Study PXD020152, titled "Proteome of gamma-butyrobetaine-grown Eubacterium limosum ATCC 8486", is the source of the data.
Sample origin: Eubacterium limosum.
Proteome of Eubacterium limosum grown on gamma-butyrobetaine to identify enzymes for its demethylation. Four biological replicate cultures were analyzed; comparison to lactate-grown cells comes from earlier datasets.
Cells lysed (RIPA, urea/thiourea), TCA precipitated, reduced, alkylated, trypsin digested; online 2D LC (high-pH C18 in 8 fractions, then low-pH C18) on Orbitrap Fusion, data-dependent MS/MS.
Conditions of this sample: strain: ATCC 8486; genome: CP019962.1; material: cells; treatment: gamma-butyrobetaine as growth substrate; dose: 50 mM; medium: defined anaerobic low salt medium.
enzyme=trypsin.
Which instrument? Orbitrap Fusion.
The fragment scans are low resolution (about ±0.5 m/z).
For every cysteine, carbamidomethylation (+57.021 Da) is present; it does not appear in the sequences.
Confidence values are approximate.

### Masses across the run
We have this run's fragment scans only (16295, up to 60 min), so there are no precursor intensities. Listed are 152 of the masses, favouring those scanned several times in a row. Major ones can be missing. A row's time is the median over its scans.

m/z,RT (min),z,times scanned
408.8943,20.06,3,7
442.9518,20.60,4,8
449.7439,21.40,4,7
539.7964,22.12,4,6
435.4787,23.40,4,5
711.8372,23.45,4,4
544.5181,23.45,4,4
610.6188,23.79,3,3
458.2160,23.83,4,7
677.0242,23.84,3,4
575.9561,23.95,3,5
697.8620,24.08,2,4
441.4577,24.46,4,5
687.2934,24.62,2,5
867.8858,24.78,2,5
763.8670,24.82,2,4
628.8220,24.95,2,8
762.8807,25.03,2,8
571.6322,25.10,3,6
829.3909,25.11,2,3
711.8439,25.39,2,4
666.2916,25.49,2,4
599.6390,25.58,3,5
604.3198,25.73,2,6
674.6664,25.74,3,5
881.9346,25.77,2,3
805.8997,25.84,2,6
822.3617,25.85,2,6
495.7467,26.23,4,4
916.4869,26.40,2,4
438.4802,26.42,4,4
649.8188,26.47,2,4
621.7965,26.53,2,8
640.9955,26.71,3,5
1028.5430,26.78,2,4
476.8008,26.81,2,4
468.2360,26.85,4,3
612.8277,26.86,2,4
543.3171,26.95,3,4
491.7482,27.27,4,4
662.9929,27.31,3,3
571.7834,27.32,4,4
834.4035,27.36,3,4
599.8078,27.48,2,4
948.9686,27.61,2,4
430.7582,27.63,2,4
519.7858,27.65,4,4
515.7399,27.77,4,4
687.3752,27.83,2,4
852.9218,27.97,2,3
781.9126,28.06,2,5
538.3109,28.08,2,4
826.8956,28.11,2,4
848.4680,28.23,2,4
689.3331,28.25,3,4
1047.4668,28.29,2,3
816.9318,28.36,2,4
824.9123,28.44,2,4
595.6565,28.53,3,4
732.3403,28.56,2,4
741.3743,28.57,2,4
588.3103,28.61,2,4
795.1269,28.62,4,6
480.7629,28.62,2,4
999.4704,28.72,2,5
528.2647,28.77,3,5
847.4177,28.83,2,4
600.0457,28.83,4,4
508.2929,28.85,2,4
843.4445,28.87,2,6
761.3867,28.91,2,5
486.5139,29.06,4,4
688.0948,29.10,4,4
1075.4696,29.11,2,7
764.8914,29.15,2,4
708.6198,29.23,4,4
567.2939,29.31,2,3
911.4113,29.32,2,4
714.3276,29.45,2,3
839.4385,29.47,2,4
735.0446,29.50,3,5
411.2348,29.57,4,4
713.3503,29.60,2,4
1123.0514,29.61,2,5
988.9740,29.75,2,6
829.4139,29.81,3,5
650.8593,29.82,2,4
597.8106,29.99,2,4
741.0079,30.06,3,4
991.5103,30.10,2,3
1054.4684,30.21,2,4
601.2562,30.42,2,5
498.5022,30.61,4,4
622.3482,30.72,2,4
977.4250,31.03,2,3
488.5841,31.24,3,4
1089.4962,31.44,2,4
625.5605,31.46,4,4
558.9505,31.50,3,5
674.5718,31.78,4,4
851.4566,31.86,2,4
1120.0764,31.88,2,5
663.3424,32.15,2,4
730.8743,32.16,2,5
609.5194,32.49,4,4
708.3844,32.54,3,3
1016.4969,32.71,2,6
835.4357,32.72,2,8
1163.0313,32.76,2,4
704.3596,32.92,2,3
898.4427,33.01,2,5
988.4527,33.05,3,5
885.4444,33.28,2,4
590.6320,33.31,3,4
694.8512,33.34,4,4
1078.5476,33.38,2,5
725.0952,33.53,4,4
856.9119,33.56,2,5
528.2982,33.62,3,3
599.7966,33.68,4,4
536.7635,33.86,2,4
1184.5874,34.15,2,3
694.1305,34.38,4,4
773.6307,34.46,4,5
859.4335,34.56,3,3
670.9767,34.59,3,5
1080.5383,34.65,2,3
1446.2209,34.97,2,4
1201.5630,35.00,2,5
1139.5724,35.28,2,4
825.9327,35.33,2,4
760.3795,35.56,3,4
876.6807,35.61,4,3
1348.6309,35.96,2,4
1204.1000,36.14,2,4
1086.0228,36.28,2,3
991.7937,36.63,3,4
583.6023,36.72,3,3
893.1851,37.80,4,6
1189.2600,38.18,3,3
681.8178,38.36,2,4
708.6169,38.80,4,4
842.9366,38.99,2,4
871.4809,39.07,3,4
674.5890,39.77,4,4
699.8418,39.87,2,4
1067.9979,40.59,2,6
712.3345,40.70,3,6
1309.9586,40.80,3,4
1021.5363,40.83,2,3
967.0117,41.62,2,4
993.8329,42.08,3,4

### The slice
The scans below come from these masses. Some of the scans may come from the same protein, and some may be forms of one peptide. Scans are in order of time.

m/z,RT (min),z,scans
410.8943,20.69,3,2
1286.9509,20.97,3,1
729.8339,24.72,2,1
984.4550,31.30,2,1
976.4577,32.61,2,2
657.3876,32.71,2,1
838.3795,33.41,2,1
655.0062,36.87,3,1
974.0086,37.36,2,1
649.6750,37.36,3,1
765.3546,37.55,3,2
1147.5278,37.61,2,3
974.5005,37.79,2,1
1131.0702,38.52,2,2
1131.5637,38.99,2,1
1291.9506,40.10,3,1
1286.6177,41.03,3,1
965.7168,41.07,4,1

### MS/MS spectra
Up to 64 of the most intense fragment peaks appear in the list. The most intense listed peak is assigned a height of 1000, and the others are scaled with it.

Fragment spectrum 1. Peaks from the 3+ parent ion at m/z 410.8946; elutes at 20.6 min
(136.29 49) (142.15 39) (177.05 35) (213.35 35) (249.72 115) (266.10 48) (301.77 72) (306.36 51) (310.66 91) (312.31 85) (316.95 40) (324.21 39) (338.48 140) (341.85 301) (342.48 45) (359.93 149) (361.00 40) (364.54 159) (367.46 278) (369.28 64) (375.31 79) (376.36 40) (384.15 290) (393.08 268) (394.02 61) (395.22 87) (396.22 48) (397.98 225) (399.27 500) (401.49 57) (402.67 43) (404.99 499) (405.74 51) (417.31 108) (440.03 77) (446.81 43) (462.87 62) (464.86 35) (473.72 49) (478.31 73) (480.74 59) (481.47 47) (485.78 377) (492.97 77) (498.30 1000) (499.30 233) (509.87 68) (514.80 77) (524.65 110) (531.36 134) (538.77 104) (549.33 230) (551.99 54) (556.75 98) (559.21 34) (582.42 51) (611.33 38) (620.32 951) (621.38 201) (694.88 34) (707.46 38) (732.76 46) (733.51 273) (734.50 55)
Peptide call: RAGYTAIVSHR
ID confidence: very high, 99%
Ions assigned: {"y4": 498.30, "b6": 620.32, "y3": 399.27, "parent-H2O+++": 404.99, "y6++": 341.85, "b7++": 367.46, "b7": 733.51, "y4 iso1": 499.30, "b5": 549.33, "b6 iso1": 621.38, "y4++": 249.72, "b6++": 310.66, "y2": 312.31, "b7 iso1": 734.50, "y5++": 306.36, "y5": 611.33}

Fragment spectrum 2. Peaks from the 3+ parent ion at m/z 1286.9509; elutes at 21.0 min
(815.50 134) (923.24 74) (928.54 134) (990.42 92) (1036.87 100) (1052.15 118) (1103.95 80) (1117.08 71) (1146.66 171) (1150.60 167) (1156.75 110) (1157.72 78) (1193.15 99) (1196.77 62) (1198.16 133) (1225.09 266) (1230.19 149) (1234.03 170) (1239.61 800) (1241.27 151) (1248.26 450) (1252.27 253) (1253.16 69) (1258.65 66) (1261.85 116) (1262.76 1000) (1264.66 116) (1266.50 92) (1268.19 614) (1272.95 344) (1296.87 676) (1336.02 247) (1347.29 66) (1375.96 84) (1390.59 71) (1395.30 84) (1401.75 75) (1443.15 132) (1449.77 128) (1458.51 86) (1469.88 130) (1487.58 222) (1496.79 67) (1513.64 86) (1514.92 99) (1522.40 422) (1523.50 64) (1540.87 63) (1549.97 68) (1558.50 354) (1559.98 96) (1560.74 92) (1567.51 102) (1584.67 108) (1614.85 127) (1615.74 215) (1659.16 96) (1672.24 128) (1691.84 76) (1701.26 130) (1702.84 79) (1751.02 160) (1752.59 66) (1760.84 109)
Peptide call: AVENVNYMAEHLVGMDALDQVALDEAMIAIDGTPNK selected as M+1
ID confidence: moderate, 75%
Also possible: something else, very low, 25%
Ions assigned: {"b28++": 1522.40, "y15": 1558.50, "y14": 1487.58, "b21++": 1150.60, "b33++": 1751.02, "y34+++": 1230.19, "y8": 815.50, "y9": 928.54, "b31++": 1672.24, "b19++": 1036.87, "b11": 1258.65, "y15-H2O": 1540.87}

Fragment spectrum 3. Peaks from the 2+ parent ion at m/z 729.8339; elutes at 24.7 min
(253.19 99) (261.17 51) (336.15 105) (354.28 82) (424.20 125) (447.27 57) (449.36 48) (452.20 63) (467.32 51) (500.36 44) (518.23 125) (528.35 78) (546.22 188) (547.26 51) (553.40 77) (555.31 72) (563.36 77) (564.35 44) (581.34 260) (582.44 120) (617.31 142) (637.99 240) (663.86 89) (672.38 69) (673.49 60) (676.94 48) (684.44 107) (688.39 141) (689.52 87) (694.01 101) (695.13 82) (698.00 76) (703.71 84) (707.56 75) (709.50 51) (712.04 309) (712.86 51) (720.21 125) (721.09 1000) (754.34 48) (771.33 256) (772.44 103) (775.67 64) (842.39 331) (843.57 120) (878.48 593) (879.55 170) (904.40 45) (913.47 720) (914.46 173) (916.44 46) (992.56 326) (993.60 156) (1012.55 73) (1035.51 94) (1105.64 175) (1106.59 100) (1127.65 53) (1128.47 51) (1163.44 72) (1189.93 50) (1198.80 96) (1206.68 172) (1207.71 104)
Peptide call: LAM[Oxidation]DVAASEMYNK
ID confidence: very high, 99%
Ions assigned: {"parent-H2O++": 721.09, "y8": 913.47, "y7": 842.39, "y6": 771.33, "y11++": 637.99, "b5": 546.22, "y8 iso1": 914.46, "b6": 617.31, "b7": 688.39, "y3": 424.20, "a5": 518.23, "y7 iso1": 843.57, "y5": 684.44, "y6 iso1": 772.44, "b10": 1035.51, "b5-H2O": 528.35, "y9": 1012.55, "y4": 555.31, "b4": 447.27, "y10": 1127.65, "y2": 261.17, "b5 iso1": 547.26, "y6-NH3": 754.34, "b9": 904.40}

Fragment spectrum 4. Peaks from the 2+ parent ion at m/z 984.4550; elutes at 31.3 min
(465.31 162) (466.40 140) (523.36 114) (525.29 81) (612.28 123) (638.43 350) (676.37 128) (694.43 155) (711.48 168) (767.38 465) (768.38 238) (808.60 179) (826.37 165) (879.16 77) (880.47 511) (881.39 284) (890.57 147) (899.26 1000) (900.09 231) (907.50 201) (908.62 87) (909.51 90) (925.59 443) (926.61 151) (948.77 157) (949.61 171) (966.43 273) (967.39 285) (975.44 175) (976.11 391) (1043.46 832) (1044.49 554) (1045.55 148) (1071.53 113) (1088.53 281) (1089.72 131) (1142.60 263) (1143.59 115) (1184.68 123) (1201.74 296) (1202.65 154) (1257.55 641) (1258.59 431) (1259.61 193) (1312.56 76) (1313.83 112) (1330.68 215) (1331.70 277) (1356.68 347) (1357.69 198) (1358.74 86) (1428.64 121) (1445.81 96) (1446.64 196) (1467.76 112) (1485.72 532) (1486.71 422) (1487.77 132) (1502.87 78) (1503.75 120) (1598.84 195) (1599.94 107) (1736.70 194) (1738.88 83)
Peptide call: GNPTIEVDVYLEDGSM[Oxidation]GR
ID confidence: very high, 99%
Ions assigned: {"y16++": 899.26, "y9": 1043.46, "y11": 1257.55, "y9 iso1": 1044.49, "y13": 1485.72, "y8": 880.47, "y7": 767.38, "b9": 925.59, "y11 iso1": 1258.59, "y13 iso1": 1486.71, "y6": 638.43, "y12": 1356.68, "b11": 1201.74, "y8 iso1": 881.39, "b10": 1088.53, "y10": 1142.60, "y7 iso1": 768.38, "b12": 1330.68, "b9-H2O": 907.50, "y12 iso1": 1357.69, "y14": 1598.84, "b16": 1736.70, "b8-H2O": 808.60, "parent-H2O++": 975.44, "b7": 711.48, "b8": 826.37, "b5-H2O": 465.31, "b7-NH3": 694.43, "b11 iso1": 1202.65, "b9 iso1": 926.61, "b10 iso1": 1089.72, "b6": 612.28, "b11-NH3": 1184.68, "b13-NH3": 1428.64, "y10 iso1": 1143.59, "y5": 523.36, "b10-NH3": 1071.53, "b12-NH3": 1313.83, "y13-H2O": 1467.76, "y14 iso1": 1599.94, "b13": 1445.81, "b9-H2O iso1": 908.62, "b14": 1502.87, "b12-H2O": 1312.56}

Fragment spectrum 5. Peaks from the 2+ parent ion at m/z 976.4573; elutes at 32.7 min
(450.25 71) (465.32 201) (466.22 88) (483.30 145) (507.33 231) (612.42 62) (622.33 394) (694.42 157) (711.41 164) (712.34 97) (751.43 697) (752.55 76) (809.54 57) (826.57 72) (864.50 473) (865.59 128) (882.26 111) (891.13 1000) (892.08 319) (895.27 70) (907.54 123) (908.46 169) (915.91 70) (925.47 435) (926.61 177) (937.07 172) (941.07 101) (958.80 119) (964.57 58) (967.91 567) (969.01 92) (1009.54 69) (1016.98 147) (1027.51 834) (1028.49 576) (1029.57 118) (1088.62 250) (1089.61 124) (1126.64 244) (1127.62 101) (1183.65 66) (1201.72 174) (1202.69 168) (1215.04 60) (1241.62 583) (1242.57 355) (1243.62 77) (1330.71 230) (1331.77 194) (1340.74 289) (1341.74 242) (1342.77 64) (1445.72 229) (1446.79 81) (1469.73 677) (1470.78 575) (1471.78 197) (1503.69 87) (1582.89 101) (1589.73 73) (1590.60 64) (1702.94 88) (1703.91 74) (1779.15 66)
Relative to scan 4, the neutral mass is about 16.00 Da lighter. The peaks in common include scan 4's b6, b7, b8, b9, b10, b11, b12 and b13. Moved by the same mass: that scan's y5 to 507.33, y6 to 622.33, y7 to 751.43, y8 to 864.50, y9 to 1027.51.
Peptide call: GNPTIEVDVYLEDGSMGR
ID confidence: very high, 99%
Ions assigned: {"y16++": 891.13, "y9": 1027.51, "y7": 751.43, "y13": 1469.73, "y11": 1241.62, "y9 iso1": 1028.49, "y13 iso1": 1470.78, "parent-H2O++": 967.91, "y8": 864.50, "b9": 925.47, "y6": 622.33, "y11 iso1": 1242.57, "y12": 1340.74, "b10": 1088.62, "y10": 1126.64, "y12 iso1": 1341.74, "y5": 507.33, "b12": 1330.71, "b13": 1445.72, "b5-H2O": 465.32, "b12 iso1": 1331.77, "b9 iso1": 926.61, "b11": 1201.72, "b9-NH3": 908.46, "b7": 711.41, "b7-NH3": 694.42, "b5": 483.30, "y8 iso1": 865.59, "b10 iso1": 1089.61, "b9-H2O": 907.54, "y14": 1582.89, "y10 iso1": 1127.62, "b7 iso1": 712.34, "b16-H2O": 1702.94, "b13 iso1": 1446.79, "y7 iso1": 752.55, "b15": 1589.73, "b8": 826.57, "y4": 450.25, "y9-H2O": 1009.54, "b11-H2O": 1183.65, "b15 iso1": 1590.60, "b6": 612.42, "b8-NH3": 809.54}

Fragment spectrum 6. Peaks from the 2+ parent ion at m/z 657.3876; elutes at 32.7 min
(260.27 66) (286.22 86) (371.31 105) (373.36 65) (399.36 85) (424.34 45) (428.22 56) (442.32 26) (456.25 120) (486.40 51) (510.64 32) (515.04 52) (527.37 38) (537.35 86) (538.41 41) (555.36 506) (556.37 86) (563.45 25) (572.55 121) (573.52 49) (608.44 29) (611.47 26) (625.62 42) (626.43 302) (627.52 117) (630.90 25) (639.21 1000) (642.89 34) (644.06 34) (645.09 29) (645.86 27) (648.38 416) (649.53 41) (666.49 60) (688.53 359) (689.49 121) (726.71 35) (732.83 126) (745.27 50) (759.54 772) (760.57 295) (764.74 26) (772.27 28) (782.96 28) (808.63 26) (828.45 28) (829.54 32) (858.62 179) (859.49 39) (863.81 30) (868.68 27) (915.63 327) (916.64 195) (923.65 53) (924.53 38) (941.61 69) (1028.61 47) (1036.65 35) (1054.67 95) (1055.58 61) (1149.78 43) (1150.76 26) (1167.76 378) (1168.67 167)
Peptide call: GIDLGVAN[Deamidated]SILIK
ID confidence: very high, 99%
Ions assigned: {"y7": 759.54, "b6": 555.36, "parent-H2O++": 648.38, "b12": 1167.76, "y6": 688.53, "y9": 915.63, "b7": 626.43, "y7 iso1": 760.57, "y9 iso1": 916.64, "y8": 858.62, "b12 iso1": 1168.67, "y6 iso1": 689.49, "y11++": 572.55, "b5": 456.25, "b7 iso1": 627.52, "a4": 371.31, "b11": 1054.67, "b3": 286.22, "b6 iso1": 556.37, "b6-H2O": 537.35, "b4": 399.36, "b10": 941.61, "y2": 260.27, "y3": 373.36, "b11 iso1": 1055.58, "b10-H2O": 923.65, "y10++": 515.04, "y4": 486.40, "y5": 573.52, "y10": 1028.61, "b12-H2O": 1149.78, "b6-H2O iso1": 538.41, "y8 iso1": 859.49, "a6": 527.37, "b11-H2O": 1036.65, "b7-H2O": 608.44, "b9": 828.45}

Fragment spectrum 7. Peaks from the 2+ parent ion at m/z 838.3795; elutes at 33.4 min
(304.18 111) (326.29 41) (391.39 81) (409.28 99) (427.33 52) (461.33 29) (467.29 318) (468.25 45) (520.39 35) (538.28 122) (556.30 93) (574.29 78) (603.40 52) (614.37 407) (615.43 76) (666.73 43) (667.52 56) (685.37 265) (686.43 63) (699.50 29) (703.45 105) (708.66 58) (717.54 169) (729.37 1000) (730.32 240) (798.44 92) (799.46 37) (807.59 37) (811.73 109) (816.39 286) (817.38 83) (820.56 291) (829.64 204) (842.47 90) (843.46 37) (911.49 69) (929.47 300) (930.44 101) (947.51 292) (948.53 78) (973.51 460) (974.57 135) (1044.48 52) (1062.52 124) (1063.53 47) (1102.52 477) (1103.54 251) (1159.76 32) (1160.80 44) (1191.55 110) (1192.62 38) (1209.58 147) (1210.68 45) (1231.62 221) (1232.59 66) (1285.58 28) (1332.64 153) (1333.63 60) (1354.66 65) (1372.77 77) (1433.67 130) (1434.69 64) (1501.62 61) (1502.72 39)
Peptide call: ELTTEEMIDFYER
ID confidence: very high, 99%
Ions assigned: {"y5": 729.37, "y8": 1102.52, "y7": 973.51, "y4": 614.37, "y3": 467.29, "b8-H2O": 929.47, "b8": 947.51, "b7-H2O": 816.39, "b6-H2O": 685.37, "y8 iso1": 1103.54, "y5 iso1": 730.32, "y9": 1231.62, "parent-H2O++": 829.64, "y11++": 717.54, "y10": 1332.64, "b10": 1209.58, "y7 iso1": 974.57, "y11": 1433.67, "b9": 1062.52, "y2": 304.18, "b10-H2O": 1191.55, "b6": 703.45, "b8-H2O iso1": 930.44, "b5-H2O": 556.30, "y6": 842.47, "b7-H2O iso1": 817.38, "b8 iso1": 948.53, "b5": 574.29, "b11": 1372.77, "y4 iso1": 615.43, "y9 iso1": 1232.59, "b11-H2O": 1354.66, "y11 iso1": 1434.69, "b6-H2O iso1": 686.43, "b12": 1501.62, "y10 iso1": 1333.63, "b9-H2O": 1044.48, "b4-H2O": 427.33, "b9 iso1": 1063.53, "y3 iso1": 468.25, "b10 iso1": 1210.68, "b3-H2O": 326.29, "b12 iso1": 1502.72, "b10-H2O iso1": 1192.62, "y6 iso1": 843.46}

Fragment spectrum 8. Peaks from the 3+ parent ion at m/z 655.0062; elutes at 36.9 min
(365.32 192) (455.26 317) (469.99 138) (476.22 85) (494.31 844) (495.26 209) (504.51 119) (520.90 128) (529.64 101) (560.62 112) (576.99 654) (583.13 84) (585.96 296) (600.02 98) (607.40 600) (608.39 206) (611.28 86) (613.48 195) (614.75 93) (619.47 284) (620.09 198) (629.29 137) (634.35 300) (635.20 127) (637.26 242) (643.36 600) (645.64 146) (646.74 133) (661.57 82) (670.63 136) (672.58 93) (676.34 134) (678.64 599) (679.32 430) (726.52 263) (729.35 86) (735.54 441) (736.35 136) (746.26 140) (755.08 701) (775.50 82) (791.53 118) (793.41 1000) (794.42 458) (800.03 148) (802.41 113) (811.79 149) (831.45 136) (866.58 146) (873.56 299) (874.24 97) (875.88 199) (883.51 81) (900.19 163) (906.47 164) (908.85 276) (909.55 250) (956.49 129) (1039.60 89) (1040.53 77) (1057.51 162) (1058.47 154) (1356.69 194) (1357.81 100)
Peptide call: VNQIGTLTETLDAIEM[Oxidation]AK
ID confidence: very high, 99%
Ions assigned: {"y7": 793.41, "y4": 494.31, "y14++": 755.08, "b11-H2O++": 576.99, "y5": 607.40, "b12++": 643.36, "y7 iso1": 794.42, "b14++": 735.54, "b13++": 679.32, "b4": 455.26, "b16++": 873.56, "b11++": 585.96, "y11++": 619.47, "b7 or y13++": 726.52, "y4 iso1": 495.26, "y5 iso1": 608.39, "y16++": 875.88, "b6": 613.48, "b13": 1356.69, "y3": 365.32, "y8": 906.47, "b17-H2O++": 900.19, "b10": 1057.51, "y15++": 811.79, "b15++": 800.03, "b9-H2O++": 469.99, "y12++": 676.34, "b9": 956.49, "y9++": 504.51, "b10++": 529.64, "b13 iso1": 1357.81, "y4-H2O": 476.22, "y7-H2O": 775.50}

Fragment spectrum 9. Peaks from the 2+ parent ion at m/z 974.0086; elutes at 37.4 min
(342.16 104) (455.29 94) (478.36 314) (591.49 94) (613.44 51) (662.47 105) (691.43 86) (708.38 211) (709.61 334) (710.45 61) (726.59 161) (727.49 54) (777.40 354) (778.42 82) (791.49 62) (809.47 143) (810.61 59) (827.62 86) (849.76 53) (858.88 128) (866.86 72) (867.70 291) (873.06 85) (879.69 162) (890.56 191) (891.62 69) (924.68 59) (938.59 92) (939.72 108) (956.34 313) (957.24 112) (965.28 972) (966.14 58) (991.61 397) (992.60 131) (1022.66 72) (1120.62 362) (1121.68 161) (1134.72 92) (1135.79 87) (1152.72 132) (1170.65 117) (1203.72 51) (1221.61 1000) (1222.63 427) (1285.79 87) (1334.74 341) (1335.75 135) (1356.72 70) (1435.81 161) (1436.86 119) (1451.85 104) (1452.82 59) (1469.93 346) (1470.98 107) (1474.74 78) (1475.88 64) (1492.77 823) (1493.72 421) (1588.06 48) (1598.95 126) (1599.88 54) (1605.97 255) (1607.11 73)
Relative to scan 8, the neutral mass is about 15.99 Da lighter. Recurring here: scan 8's b4, b6, b9 and b13. Moved by the same mass, divided by the ion's charge: scan 8's y4 to 478.36, y5 to 591.49, y7 to 777.40, y8 to 890.56, y16++ to 867.70.
Peptide call: VNQIGTLTETLDAIEMAK
ID confidence: very high, 99%
Ions assigned: {"y11": 1221.61, "parent-H2O++": 965.28, "y14": 1492.77, "y11 iso1": 1222.63, "y14 iso1": 1493.72, "y9": 991.61, "y10": 1120.62, "y7": 777.40, "b14": 1469.93, "y12": 1334.74, "y13-H2O++ or b7-NH3": 709.61, "y4": 478.36, "b9": 956.34, "y16++": 867.70, "y15": 1605.97, "b7-H2O": 708.38, "y8": 890.56, "y13": 1435.81, "b7": 726.59, "y10 iso1": 1121.68, "b8-H2O": 809.47, "y12 iso1": 1335.75, "b11-H2O": 1152.72, "y9 iso1": 992.60, "b15": 1598.95, "y13 iso1": 1436.86, "b11": 1170.65, "b9 iso1": 957.24, "b14 iso1": 1470.98, "y6": 662.47, "b3": 342.16, "b14-H2O": 1451.85, "b4": 455.29, "y5": 591.49, "b9-H2O": 938.59, "b12": 1285.79, "b8": 827.62, "y7 iso1": 778.42, "y14-H2O": 1474.74, "y15 iso1": 1607.11, "b13": 1356.72, "y8 iso1": 891.62, "y17++": 924.68, "b7 iso1": 727.49, "b15 iso1": 1599.88, "y11-H2O": 1203.72, "b6": 613.44, "y15-H2O": 1588.06}

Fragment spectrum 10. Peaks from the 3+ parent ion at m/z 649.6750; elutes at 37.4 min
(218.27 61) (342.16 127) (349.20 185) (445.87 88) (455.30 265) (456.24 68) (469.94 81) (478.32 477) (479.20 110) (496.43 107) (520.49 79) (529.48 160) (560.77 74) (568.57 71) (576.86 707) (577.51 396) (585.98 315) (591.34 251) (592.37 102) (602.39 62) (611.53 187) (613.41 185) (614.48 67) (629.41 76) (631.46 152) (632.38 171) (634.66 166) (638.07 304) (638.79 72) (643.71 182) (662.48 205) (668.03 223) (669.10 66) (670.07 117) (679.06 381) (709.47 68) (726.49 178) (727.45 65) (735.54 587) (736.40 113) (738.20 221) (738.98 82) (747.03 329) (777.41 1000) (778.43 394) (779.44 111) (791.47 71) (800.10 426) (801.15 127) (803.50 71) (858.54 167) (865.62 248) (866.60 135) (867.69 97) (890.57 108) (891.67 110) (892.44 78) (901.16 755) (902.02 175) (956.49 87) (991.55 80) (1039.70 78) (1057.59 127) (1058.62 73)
Same neutral mass as scan 9, at another charge and at about the same time. The peaks in common include that scan's b7, b9, y4, y5, y6, y7, y8 and y9.
Peptide call: VNQIGTLTETLDAIEMAK
ID confidence: very high, 99%
Ions assigned: {"y7": 777.41, "b17++": 901.16, "b11-H2O++": 576.86, "b14++": 735.54, "y4": 478.32, "b15++": 800.10, "y7 iso1": 778.43, "b13++": 679.06, "y14++": 747.03, "b11++": 585.98, "b4": 455.30, "y5": 591.34, "b16++": 865.62, "y12++": 668.03, "y6": 662.48, "y11++": 611.53, "y3": 349.20, "b6": 613.41, "b7": 726.49, "y16-H2O++": 858.54, "b10++": 529.48, "b10": 1057.59, "b3": 342.16, "b13-H2O++": 670.07, "y4 iso1": 479.20, "y8": 890.57, "y9++": 496.43, "y5 iso1": 592.37, "y8++": 445.87, "b9": 956.49, "b9-H2O++": 469.94, "y9": 991.55, "b10-H2O++": 520.49, "y10++": 560.77, "b10 iso1": 1058.62, "y15++": 803.50, "b4 iso1": 456.24, "b6 iso1": 614.48, "b7 iso1": 727.45, "y11-H2O++": 602.39, "y2": 218.27}

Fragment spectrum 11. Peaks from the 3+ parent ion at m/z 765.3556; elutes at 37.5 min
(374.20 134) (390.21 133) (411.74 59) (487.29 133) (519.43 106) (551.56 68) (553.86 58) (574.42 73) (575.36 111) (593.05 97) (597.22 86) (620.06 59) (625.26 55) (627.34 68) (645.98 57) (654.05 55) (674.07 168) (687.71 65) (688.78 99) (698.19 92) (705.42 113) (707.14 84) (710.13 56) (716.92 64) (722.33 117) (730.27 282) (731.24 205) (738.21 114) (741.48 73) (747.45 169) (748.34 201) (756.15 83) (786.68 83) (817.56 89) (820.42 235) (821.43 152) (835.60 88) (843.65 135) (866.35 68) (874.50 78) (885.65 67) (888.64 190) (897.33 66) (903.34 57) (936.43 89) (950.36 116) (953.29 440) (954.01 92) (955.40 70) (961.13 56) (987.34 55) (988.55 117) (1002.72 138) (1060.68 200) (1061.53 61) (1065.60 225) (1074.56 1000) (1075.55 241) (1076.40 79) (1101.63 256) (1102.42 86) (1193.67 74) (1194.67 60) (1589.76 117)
Peptide call: YPIISIEDGLDEEDWEGWK
ID confidence: very high, 99%
Ions assigned: {"b18++": 1074.56, "b16++": 953.29, "b10": 1101.63, "y6": 820.42, "b18-H2O++": 1065.60, "b15++": 888.64, "y6 iso1": 821.43, "b3": 374.20, "y3": 390.21, "b4": 487.29, "b9": 988.55, "b14": 1589.76, "b13++": 738.21, "y5": 705.42, "y4": 519.43, "y9++": 597.22, "b14-H2O++": 786.68, "y9": 1193.67, "b5": 574.42, "b10++": 551.56, "y9 iso1": 1194.67, "y16++": 961.13, "y10++": 654.05}

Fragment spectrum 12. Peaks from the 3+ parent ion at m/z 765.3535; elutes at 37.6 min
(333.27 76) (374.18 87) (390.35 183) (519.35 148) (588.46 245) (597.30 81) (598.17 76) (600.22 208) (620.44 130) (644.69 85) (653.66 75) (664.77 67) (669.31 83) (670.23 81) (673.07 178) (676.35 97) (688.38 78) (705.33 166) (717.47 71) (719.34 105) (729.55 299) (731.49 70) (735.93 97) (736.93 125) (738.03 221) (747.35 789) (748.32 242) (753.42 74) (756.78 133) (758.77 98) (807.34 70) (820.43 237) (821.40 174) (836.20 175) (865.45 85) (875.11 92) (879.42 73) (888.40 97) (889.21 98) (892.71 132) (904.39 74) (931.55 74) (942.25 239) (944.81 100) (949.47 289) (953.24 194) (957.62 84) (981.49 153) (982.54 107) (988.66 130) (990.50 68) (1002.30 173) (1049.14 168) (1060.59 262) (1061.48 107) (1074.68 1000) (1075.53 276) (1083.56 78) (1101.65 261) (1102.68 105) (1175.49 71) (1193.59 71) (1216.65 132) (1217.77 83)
Same precursor as scan 11 and at about the same time. Recurring here: that scan's b16++, b18++, y3, y4, y5, y6, y9 and y9++.
Peptide call: YPIISIEDGLDEEDWEGWK
ID confidence: very high, 99%
Ions assigned: {"b18++": 1074.68, "y7": 949.47, "b10": 1101.65, "y9-H2O++": 588.46, "y6": 820.43, "b13++": 738.03, "b16++": 953.24, "y3": 390.35, "y5": 705.33, "b17++": 981.49, "y4": 519.35, "b11": 1216.65, "b9": 988.66, "b10 iso1": 1102.68, "b15++": 888.40, "b3": 374.18, "b11 iso1": 1217.77, "y9++": 597.30, "y5-NH3": 688.38, "b10-H2O": 1083.56, "y2": 333.27, "b8": 931.55, "y15++": 904.39, "b15-H2O++": 879.42, "y9": 1193.59, "y9-H2O": 1175.49}

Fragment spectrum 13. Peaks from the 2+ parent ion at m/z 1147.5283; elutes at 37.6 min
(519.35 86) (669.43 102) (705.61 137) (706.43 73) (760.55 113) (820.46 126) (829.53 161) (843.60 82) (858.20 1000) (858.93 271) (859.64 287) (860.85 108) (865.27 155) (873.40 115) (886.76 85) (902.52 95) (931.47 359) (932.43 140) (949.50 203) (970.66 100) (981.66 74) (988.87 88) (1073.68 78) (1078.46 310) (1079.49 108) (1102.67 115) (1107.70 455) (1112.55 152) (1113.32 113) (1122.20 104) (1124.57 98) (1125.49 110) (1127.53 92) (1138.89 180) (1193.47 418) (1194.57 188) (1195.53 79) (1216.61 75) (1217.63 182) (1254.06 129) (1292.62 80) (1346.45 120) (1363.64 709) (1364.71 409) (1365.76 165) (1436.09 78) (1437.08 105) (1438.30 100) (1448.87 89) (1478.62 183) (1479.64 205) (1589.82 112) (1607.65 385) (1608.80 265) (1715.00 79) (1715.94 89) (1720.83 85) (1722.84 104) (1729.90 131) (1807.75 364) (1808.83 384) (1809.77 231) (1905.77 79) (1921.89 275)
Same neutral mass as scan 11, at another charge and at about the same time. The peaks in common include that scan's b14, y4, y6 and y9.
Peptide call: YPIISIEDGLDEEDWEGWK
ID confidence: very high, 99%
Ions assigned: {"y11": 1363.64, "y9": 1193.47, "y11 iso1": 1364.71, "y13": 1607.65, "y15 iso1": 1808.83, "y15": 1807.75, "b8": 931.47, "y8": 1078.46, "y13 iso1": 1608.80, "y12 iso1": 1479.64, "y7": 949.50, "y9 iso1": 1194.57, "y12": 1478.62, "y6": 820.46, "b14": 1589.82, "y8 iso1": 1079.49, "b6-H2O": 669.43, "y4": 519.35, "y14": 1720.83, "a10": 1073.68, "b11": 1216.61}

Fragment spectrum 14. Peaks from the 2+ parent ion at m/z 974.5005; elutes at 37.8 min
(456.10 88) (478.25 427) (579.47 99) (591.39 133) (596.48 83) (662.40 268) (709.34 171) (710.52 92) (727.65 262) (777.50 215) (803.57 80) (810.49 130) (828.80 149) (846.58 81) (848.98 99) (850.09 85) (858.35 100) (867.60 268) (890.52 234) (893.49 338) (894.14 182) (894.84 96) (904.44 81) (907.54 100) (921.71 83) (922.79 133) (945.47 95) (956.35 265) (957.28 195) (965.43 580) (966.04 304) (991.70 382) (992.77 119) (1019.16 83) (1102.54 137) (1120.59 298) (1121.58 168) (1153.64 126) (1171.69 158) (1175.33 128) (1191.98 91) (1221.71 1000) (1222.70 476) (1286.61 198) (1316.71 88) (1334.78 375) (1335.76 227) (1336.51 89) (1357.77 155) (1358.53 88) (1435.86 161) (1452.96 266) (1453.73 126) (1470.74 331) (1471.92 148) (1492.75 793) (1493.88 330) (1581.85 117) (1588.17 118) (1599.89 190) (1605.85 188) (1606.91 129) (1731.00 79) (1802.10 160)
Against scan 10, this peptide measures about 0.98 Da heavier. Shared peaks include scan 10's y4, y5, y6, y7, y8, y9 and y15++.
Peptide call: VN[Deamidated]QIGTLTETLDAIEMAK
ID confidence: high, 85%
Also possible: VNQ[Deamidated]IGTLTETLDAIEMAK, very low, 15%
Too few site-determining ions to place the modification firmly.
Ions assigned, assuming the first: {"y11": 1221.71, "y14": 1492.75, "parent-H2O++": 965.43, "y11 iso1": 1222.70, "y4": 478.25, "y9": 991.70, "y12": 1334.78, "b14": 1470.74, "y14 iso1": 1493.88, "y10": 1120.59, "y16++": 867.60, "y6": 662.40, "b7": 727.65, "y8": 890.52, "y12 iso1": 1335.76, "y7": 777.50, "b12": 1286.61, "b15": 1599.89, "y15": 1605.85, "b7-H2O": 709.34, "y10 iso1": 1121.58, "y13": 1435.86, "b17": 1802.10, "b11": 1171.69, "b13": 1357.77, "b14 iso1": 1471.92, "y10-H2O": 1102.54, "y5": 591.39, "b8-H2O": 810.49, "y15 iso1": 1606.91, "b11-H2O": 1153.64, "y9 iso1": 992.77, "b15-H2O": 1581.85, "y12-H2O": 1316.71, "b4": 456.10, "b6-H2O": 596.48, "y15++": 803.57, "b16": 1731.00}

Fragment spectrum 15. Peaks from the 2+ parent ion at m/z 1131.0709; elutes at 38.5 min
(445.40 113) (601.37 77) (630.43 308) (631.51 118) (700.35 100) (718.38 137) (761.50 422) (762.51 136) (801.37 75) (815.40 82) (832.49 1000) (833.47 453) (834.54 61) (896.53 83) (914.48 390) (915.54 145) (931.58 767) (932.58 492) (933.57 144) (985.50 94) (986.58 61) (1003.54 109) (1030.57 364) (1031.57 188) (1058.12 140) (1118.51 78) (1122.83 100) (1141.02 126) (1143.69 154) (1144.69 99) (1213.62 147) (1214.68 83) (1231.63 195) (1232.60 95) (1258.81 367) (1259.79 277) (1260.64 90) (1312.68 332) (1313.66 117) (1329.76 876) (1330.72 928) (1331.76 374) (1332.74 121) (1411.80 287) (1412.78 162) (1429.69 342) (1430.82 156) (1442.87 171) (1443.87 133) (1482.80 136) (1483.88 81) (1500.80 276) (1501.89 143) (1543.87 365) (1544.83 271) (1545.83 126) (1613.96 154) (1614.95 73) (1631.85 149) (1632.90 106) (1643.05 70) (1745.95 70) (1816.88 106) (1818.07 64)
Peptide call: SGETEDVTIADLVVAMNAGQIK
ID confidence: very high, 99%
Ions assigned: {"y8": 832.49, "b13": 1330.72, "y13": 1329.76, "y9": 931.58, "y9 iso1": 932.58, "y8 iso1": 833.47, "y7": 761.50, "b9-H2O": 914.48, "b13 iso1": 1331.76, "y12": 1258.81, "y15": 1543.87, "y10": 1030.57, "b14": 1429.69, "b13-H2O": 1312.68, "y6": 630.43, "b14-H2O": 1411.80, "y12 iso1": 1259.79, "b15": 1500.80, "y15 iso1": 1544.83, "b12": 1231.63, "y10 iso1": 1031.57, "y14": 1442.87, "b14-H2O iso1": 1412.78, "b14 iso1": 1430.82, "y11": 1143.69, "b16": 1631.85, "b12-H2O": 1213.62, "b9-H2O iso1": 915.54, "b15 iso1": 1501.89, "b7": 718.38, "y7 iso1": 762.51, "b15-H2O": 1482.80, "y14 iso1": 1443.87, "y6 iso1": 631.51, "b13-H2O iso1": 1313.66, "y4": 445.40, "b10": 1003.54, "b16 iso1": 1632.90, "b18": 1816.88, "b7-H2O": 700.35, "y11 iso1": 1144.69, "b12 iso1": 1232.60, "b10-H2O": 985.50, "b12-H2O iso1": 1214.68, "y8-NH3": 815.40, "b15-H2O iso1": 1483.88, "b11": 1118.51, "b6-H2O": 601.37, "b8-H2O": 801.37, "b17": 1745.95, "y16": 1643.05, "b18 iso1": 1818.07, "b10-H2O iso1": 986.58}

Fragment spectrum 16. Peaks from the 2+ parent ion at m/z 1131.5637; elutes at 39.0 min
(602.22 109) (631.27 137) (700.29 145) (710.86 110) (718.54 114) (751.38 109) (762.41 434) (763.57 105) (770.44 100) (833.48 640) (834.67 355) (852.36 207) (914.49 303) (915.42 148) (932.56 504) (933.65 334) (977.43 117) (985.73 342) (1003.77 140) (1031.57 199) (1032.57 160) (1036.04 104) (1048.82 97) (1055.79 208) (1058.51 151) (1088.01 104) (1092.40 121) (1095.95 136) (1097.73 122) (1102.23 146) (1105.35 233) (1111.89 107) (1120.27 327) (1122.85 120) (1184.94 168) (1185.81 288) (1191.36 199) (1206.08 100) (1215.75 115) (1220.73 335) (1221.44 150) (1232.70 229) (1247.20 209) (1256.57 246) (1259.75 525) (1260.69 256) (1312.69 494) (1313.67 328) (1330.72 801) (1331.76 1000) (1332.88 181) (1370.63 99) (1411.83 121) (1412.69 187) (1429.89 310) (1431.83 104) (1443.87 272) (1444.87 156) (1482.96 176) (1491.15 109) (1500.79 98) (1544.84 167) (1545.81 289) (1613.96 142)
Peptide call: SGETEDVTIADLVVAMN[Deamidated]AGQIK
ID confidence: moderate, 65%
Also possible: SGETEDVTIADLVVAMNAGQ[Deamidated]IK, very low, 20%; something else, very low, 15%
Too few site-determining ions to place the modification firmly.
Ions assigned, assuming the first: {"y13 or b13": 1330.72, "y8": 833.48, "y12": 1259.75, "y9": 932.56, "b13-H2O": 1312.69, "y7": 762.41, "y8 iso1": 834.67, "y9 iso1": 933.65, "b13-H2O iso1": 1313.67, "b14": 1429.89, "b9-H2O or y9-H2O": 914.49, "y14": 1443.87, "y12 iso1": 1260.69, "y10": 1031.57, "y15": 1544.84, "y10 iso1": 1032.57, "y14 iso1": 1444.87, "b7-H2O": 700.29, "y6": 631.27, "b14-H2O": 1411.83, "parent-H2O++": 1122.85, "y7 iso1": 763.57, "b15": 1500.79}

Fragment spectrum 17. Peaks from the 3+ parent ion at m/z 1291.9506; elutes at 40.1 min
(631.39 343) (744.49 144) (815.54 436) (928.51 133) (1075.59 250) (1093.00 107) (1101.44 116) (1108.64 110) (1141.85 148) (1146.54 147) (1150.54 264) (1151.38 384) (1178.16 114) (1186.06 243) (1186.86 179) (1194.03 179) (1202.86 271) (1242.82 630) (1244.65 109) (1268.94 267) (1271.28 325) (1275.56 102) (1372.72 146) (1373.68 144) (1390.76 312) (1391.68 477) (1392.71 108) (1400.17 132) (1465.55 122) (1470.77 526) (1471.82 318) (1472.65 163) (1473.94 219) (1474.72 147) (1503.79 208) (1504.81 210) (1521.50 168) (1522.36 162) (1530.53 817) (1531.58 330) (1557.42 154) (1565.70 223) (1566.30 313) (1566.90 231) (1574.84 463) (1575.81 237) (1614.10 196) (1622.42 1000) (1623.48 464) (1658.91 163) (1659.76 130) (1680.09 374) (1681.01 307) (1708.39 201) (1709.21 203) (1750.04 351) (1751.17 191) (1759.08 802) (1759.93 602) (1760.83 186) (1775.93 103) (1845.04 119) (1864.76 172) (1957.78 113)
Peptide call: AVENVNYMAEHLVGMDALDQVALDEAM[Oxidation]IAIDGTPNK
ID confidence: very high, 99%
Ions assigned: {"b30++": 1622.42, "b28++": 1530.53, "b33++": 1759.08, "b23++": 1242.82, "b13": 1470.77, "y15": 1574.84, "y8": 815.54, "b31++": 1680.09, "b33-H2O++": 1750.04, "y6": 631.39, "b13 iso1": 1471.82, "y13": 1390.76, "y23++": 1202.86, "b21++": 1150.54, "y10": 1075.59, "b22++": 1186.06, "y15 iso1": 1575.81, "b29++": 1565.70, "b27++": 1473.94, "y14 iso1": 1504.81, "y14": 1503.79, "b32++": 1708.39, "b35++": 1864.76, "b28-H2O++": 1521.50, "b15": 1658.91, "b21-H2O++": 1141.85, "y11": 1146.54, "y13-H2O": 1372.72, "y7": 744.49, "y9": 928.51, "b26++": 1400.17, "b15 iso1": 1659.76, "b17": 1845.04, "b20++": 1101.44, "y21++": 1108.64, "y12": 1275.56}

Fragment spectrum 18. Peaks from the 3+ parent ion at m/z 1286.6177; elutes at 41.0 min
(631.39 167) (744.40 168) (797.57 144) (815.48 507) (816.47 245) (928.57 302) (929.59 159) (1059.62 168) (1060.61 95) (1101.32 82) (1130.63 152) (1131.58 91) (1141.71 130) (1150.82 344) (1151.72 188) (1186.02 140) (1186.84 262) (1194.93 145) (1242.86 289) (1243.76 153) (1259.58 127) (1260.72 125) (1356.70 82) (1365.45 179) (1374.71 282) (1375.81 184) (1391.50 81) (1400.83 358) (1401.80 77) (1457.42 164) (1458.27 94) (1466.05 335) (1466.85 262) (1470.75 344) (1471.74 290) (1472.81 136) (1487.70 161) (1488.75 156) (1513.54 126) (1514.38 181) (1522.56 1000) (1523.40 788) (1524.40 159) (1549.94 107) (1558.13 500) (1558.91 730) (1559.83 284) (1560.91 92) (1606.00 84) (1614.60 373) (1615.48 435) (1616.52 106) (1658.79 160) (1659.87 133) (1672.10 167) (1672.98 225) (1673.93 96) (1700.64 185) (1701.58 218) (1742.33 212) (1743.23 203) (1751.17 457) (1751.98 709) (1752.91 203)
Against scan 17, the neutral mass is about 16.00 Da lighter. Recurring here: that scan's b15, b20++, b21++, b23++, y6, y7, y8 and y9. Moved by the same mass, divided by the ion's charge: scan 17's b27++ to 1466.05, b28++ to 1522.56, b29++ to 1558.13, b30++ to 1614.60, b31++ to 1672.10.
Peptide call: AVENVNYMAEHLVGMDALDQVALDEAMIAIDGTPNK
ID confidence: very high, 99%
Ions assigned: {"b28++": 1522.56, "y15": 1558.91, "y8": 815.48, "b29++": 1558.13, "b33++": 1751.17, "b30++": 1614.60, "b13": 1470.75, "b21++": 1150.82, "b27++": 1466.05, "y9": 928.57, "b13 iso1": 1471.74, "b23++": 1242.86, "y15 iso1": 1559.83, "y13": 1374.71, "y8 iso1": 816.47, "b32++": 1700.64, "y13 iso1": 1375.81, "y7": 744.40, "y10": 1059.62, "y6": 631.39, "b31++": 1672.10, "y14": 1487.70, "b15": 1658.79, "y9 iso1": 929.59, "y14 iso1": 1488.75, "y11": 1130.63, "y23++": 1194.93, "b15 iso1": 1659.87, "b21-H2O++": 1141.71, "y12": 1259.58, "y12 iso1": 1260.72, "y10 iso1": 1060.61, "y11 iso1": 1131.58, "b20++": 1101.32, "y13-H2O": 1356.70}

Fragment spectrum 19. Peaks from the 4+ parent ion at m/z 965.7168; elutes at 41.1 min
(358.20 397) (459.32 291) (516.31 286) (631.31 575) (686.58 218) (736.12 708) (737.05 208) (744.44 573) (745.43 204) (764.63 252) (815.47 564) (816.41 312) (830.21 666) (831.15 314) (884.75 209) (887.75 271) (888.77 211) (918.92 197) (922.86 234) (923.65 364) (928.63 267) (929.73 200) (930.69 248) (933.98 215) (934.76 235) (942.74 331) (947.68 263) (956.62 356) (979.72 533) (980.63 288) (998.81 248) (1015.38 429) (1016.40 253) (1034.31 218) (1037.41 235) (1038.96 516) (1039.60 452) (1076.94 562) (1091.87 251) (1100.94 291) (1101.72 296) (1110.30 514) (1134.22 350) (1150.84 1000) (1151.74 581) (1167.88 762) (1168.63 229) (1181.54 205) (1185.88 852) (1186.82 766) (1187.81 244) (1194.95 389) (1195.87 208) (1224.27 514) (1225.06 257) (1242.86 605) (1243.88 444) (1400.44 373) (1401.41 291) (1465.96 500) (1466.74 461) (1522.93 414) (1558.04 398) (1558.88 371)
Peptide call: AVENVNYMAEHLVGMDALDQVALDEAMIAIDGTPNK selected as M+2
ID confidence: moderate, 80%
Also possible: AVEN[Deamidated]VNYMAEHLVGMDALDQVALDEAMIAIDGTPNK selected as M+1, very low, 10%; AVENVN[Deamidated]YMAEHLVGMDALDQVALDEAMIAIDGTPNK selected as M+1, very low, 10%
The extra dalton could be deamidation or an isotope peak.
Ions assigned, assuming the first: {"b21++": 1150.84, "b22++ or y23-H2O++": 1185.88, "b13++": 736.12, "b15++": 830.21, "b23++": 1242.86, "y6": 631.31, "y7": 744.44, "y8": 815.47, "b18++": 979.72, "b27++": 1465.96, "b29++": 1558.04, "y3": 358.20, "y23++": 1194.95, "b26++": 1400.44, "y8 iso1": 816.41, "b20++ or y21++": 1100.94, "y4": 459.32, "y5": 516.31, "b16++": 887.75, "y9": 928.63, "b14++": 764.63, "b19++": 1037.41, "b17++": 922.86, "b12++": 686.58, "y7 iso1": 745.43, "y9 iso1": 929.73}

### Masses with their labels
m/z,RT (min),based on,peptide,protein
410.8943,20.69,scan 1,RAGYTAIVSHR,eno
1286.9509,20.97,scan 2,AVENVNYMAEHLVGMDALDQVALDEAMIAIDGTPNK selected as M+1 (uncertain),"eno, if the peptide is right"
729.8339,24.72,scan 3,LAM[Oxidation]DVAASEMYNK,eno
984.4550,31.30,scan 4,GNPTIEVDVYLEDGSM[Oxidation]GR,eno
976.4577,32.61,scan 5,GNPTIEVDVYLEDGSMGR,eno
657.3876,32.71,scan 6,GIDLGVAN[Deamidated]SILIK,eno
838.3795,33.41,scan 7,ELTTEEMIDFYER,eno
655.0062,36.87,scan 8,VNQIGTLTETLDAIEM[Oxidation]AK,eno
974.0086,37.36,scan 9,VNQIGTLTETLDAIEMAK,eno
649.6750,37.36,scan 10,VNQIGTLTETLDAIEMAK,eno
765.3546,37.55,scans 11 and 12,YPIISIEDGLDEEDWEGWK,eno
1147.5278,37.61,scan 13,YPIISIEDGLDEEDWEGWK,eno
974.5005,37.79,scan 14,VN[Deamidated]QIGTLTETLDAIEMAK (site uncertain),eno
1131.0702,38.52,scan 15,SGETEDVTIADLVVAMNAGQIK,eno
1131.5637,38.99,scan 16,SGETEDVTIADLVVAMN[Deamidated]AGQIK (site uncertain),eno
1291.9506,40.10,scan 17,AVENVNYMAEHLVGMDALDQVALDEAM[Oxidation]IAIDGTPNK,eno
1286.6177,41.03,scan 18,AVENVNYMAEHLVGMDALDQVALDEAMIAIDGTPNK,eno
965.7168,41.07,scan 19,AVENVNYMAEHLVGMDALDQVALDEAMIAIDGTPNK selected as M+2 (uncertain),eno

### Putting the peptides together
- Scans 1, 3, 4, 5, 6, 7, 8, 9, 10, 11, 12, 13, 14, 15, 16, 17, 18 and 19: 9 peptides of Enolase (eno, A0ABT5UN85). These scans cover residues 18-35, 68-103, 239-251, 264-276, 281-299 and 327-390 of its 431 residues. Scan 2 may belong here too.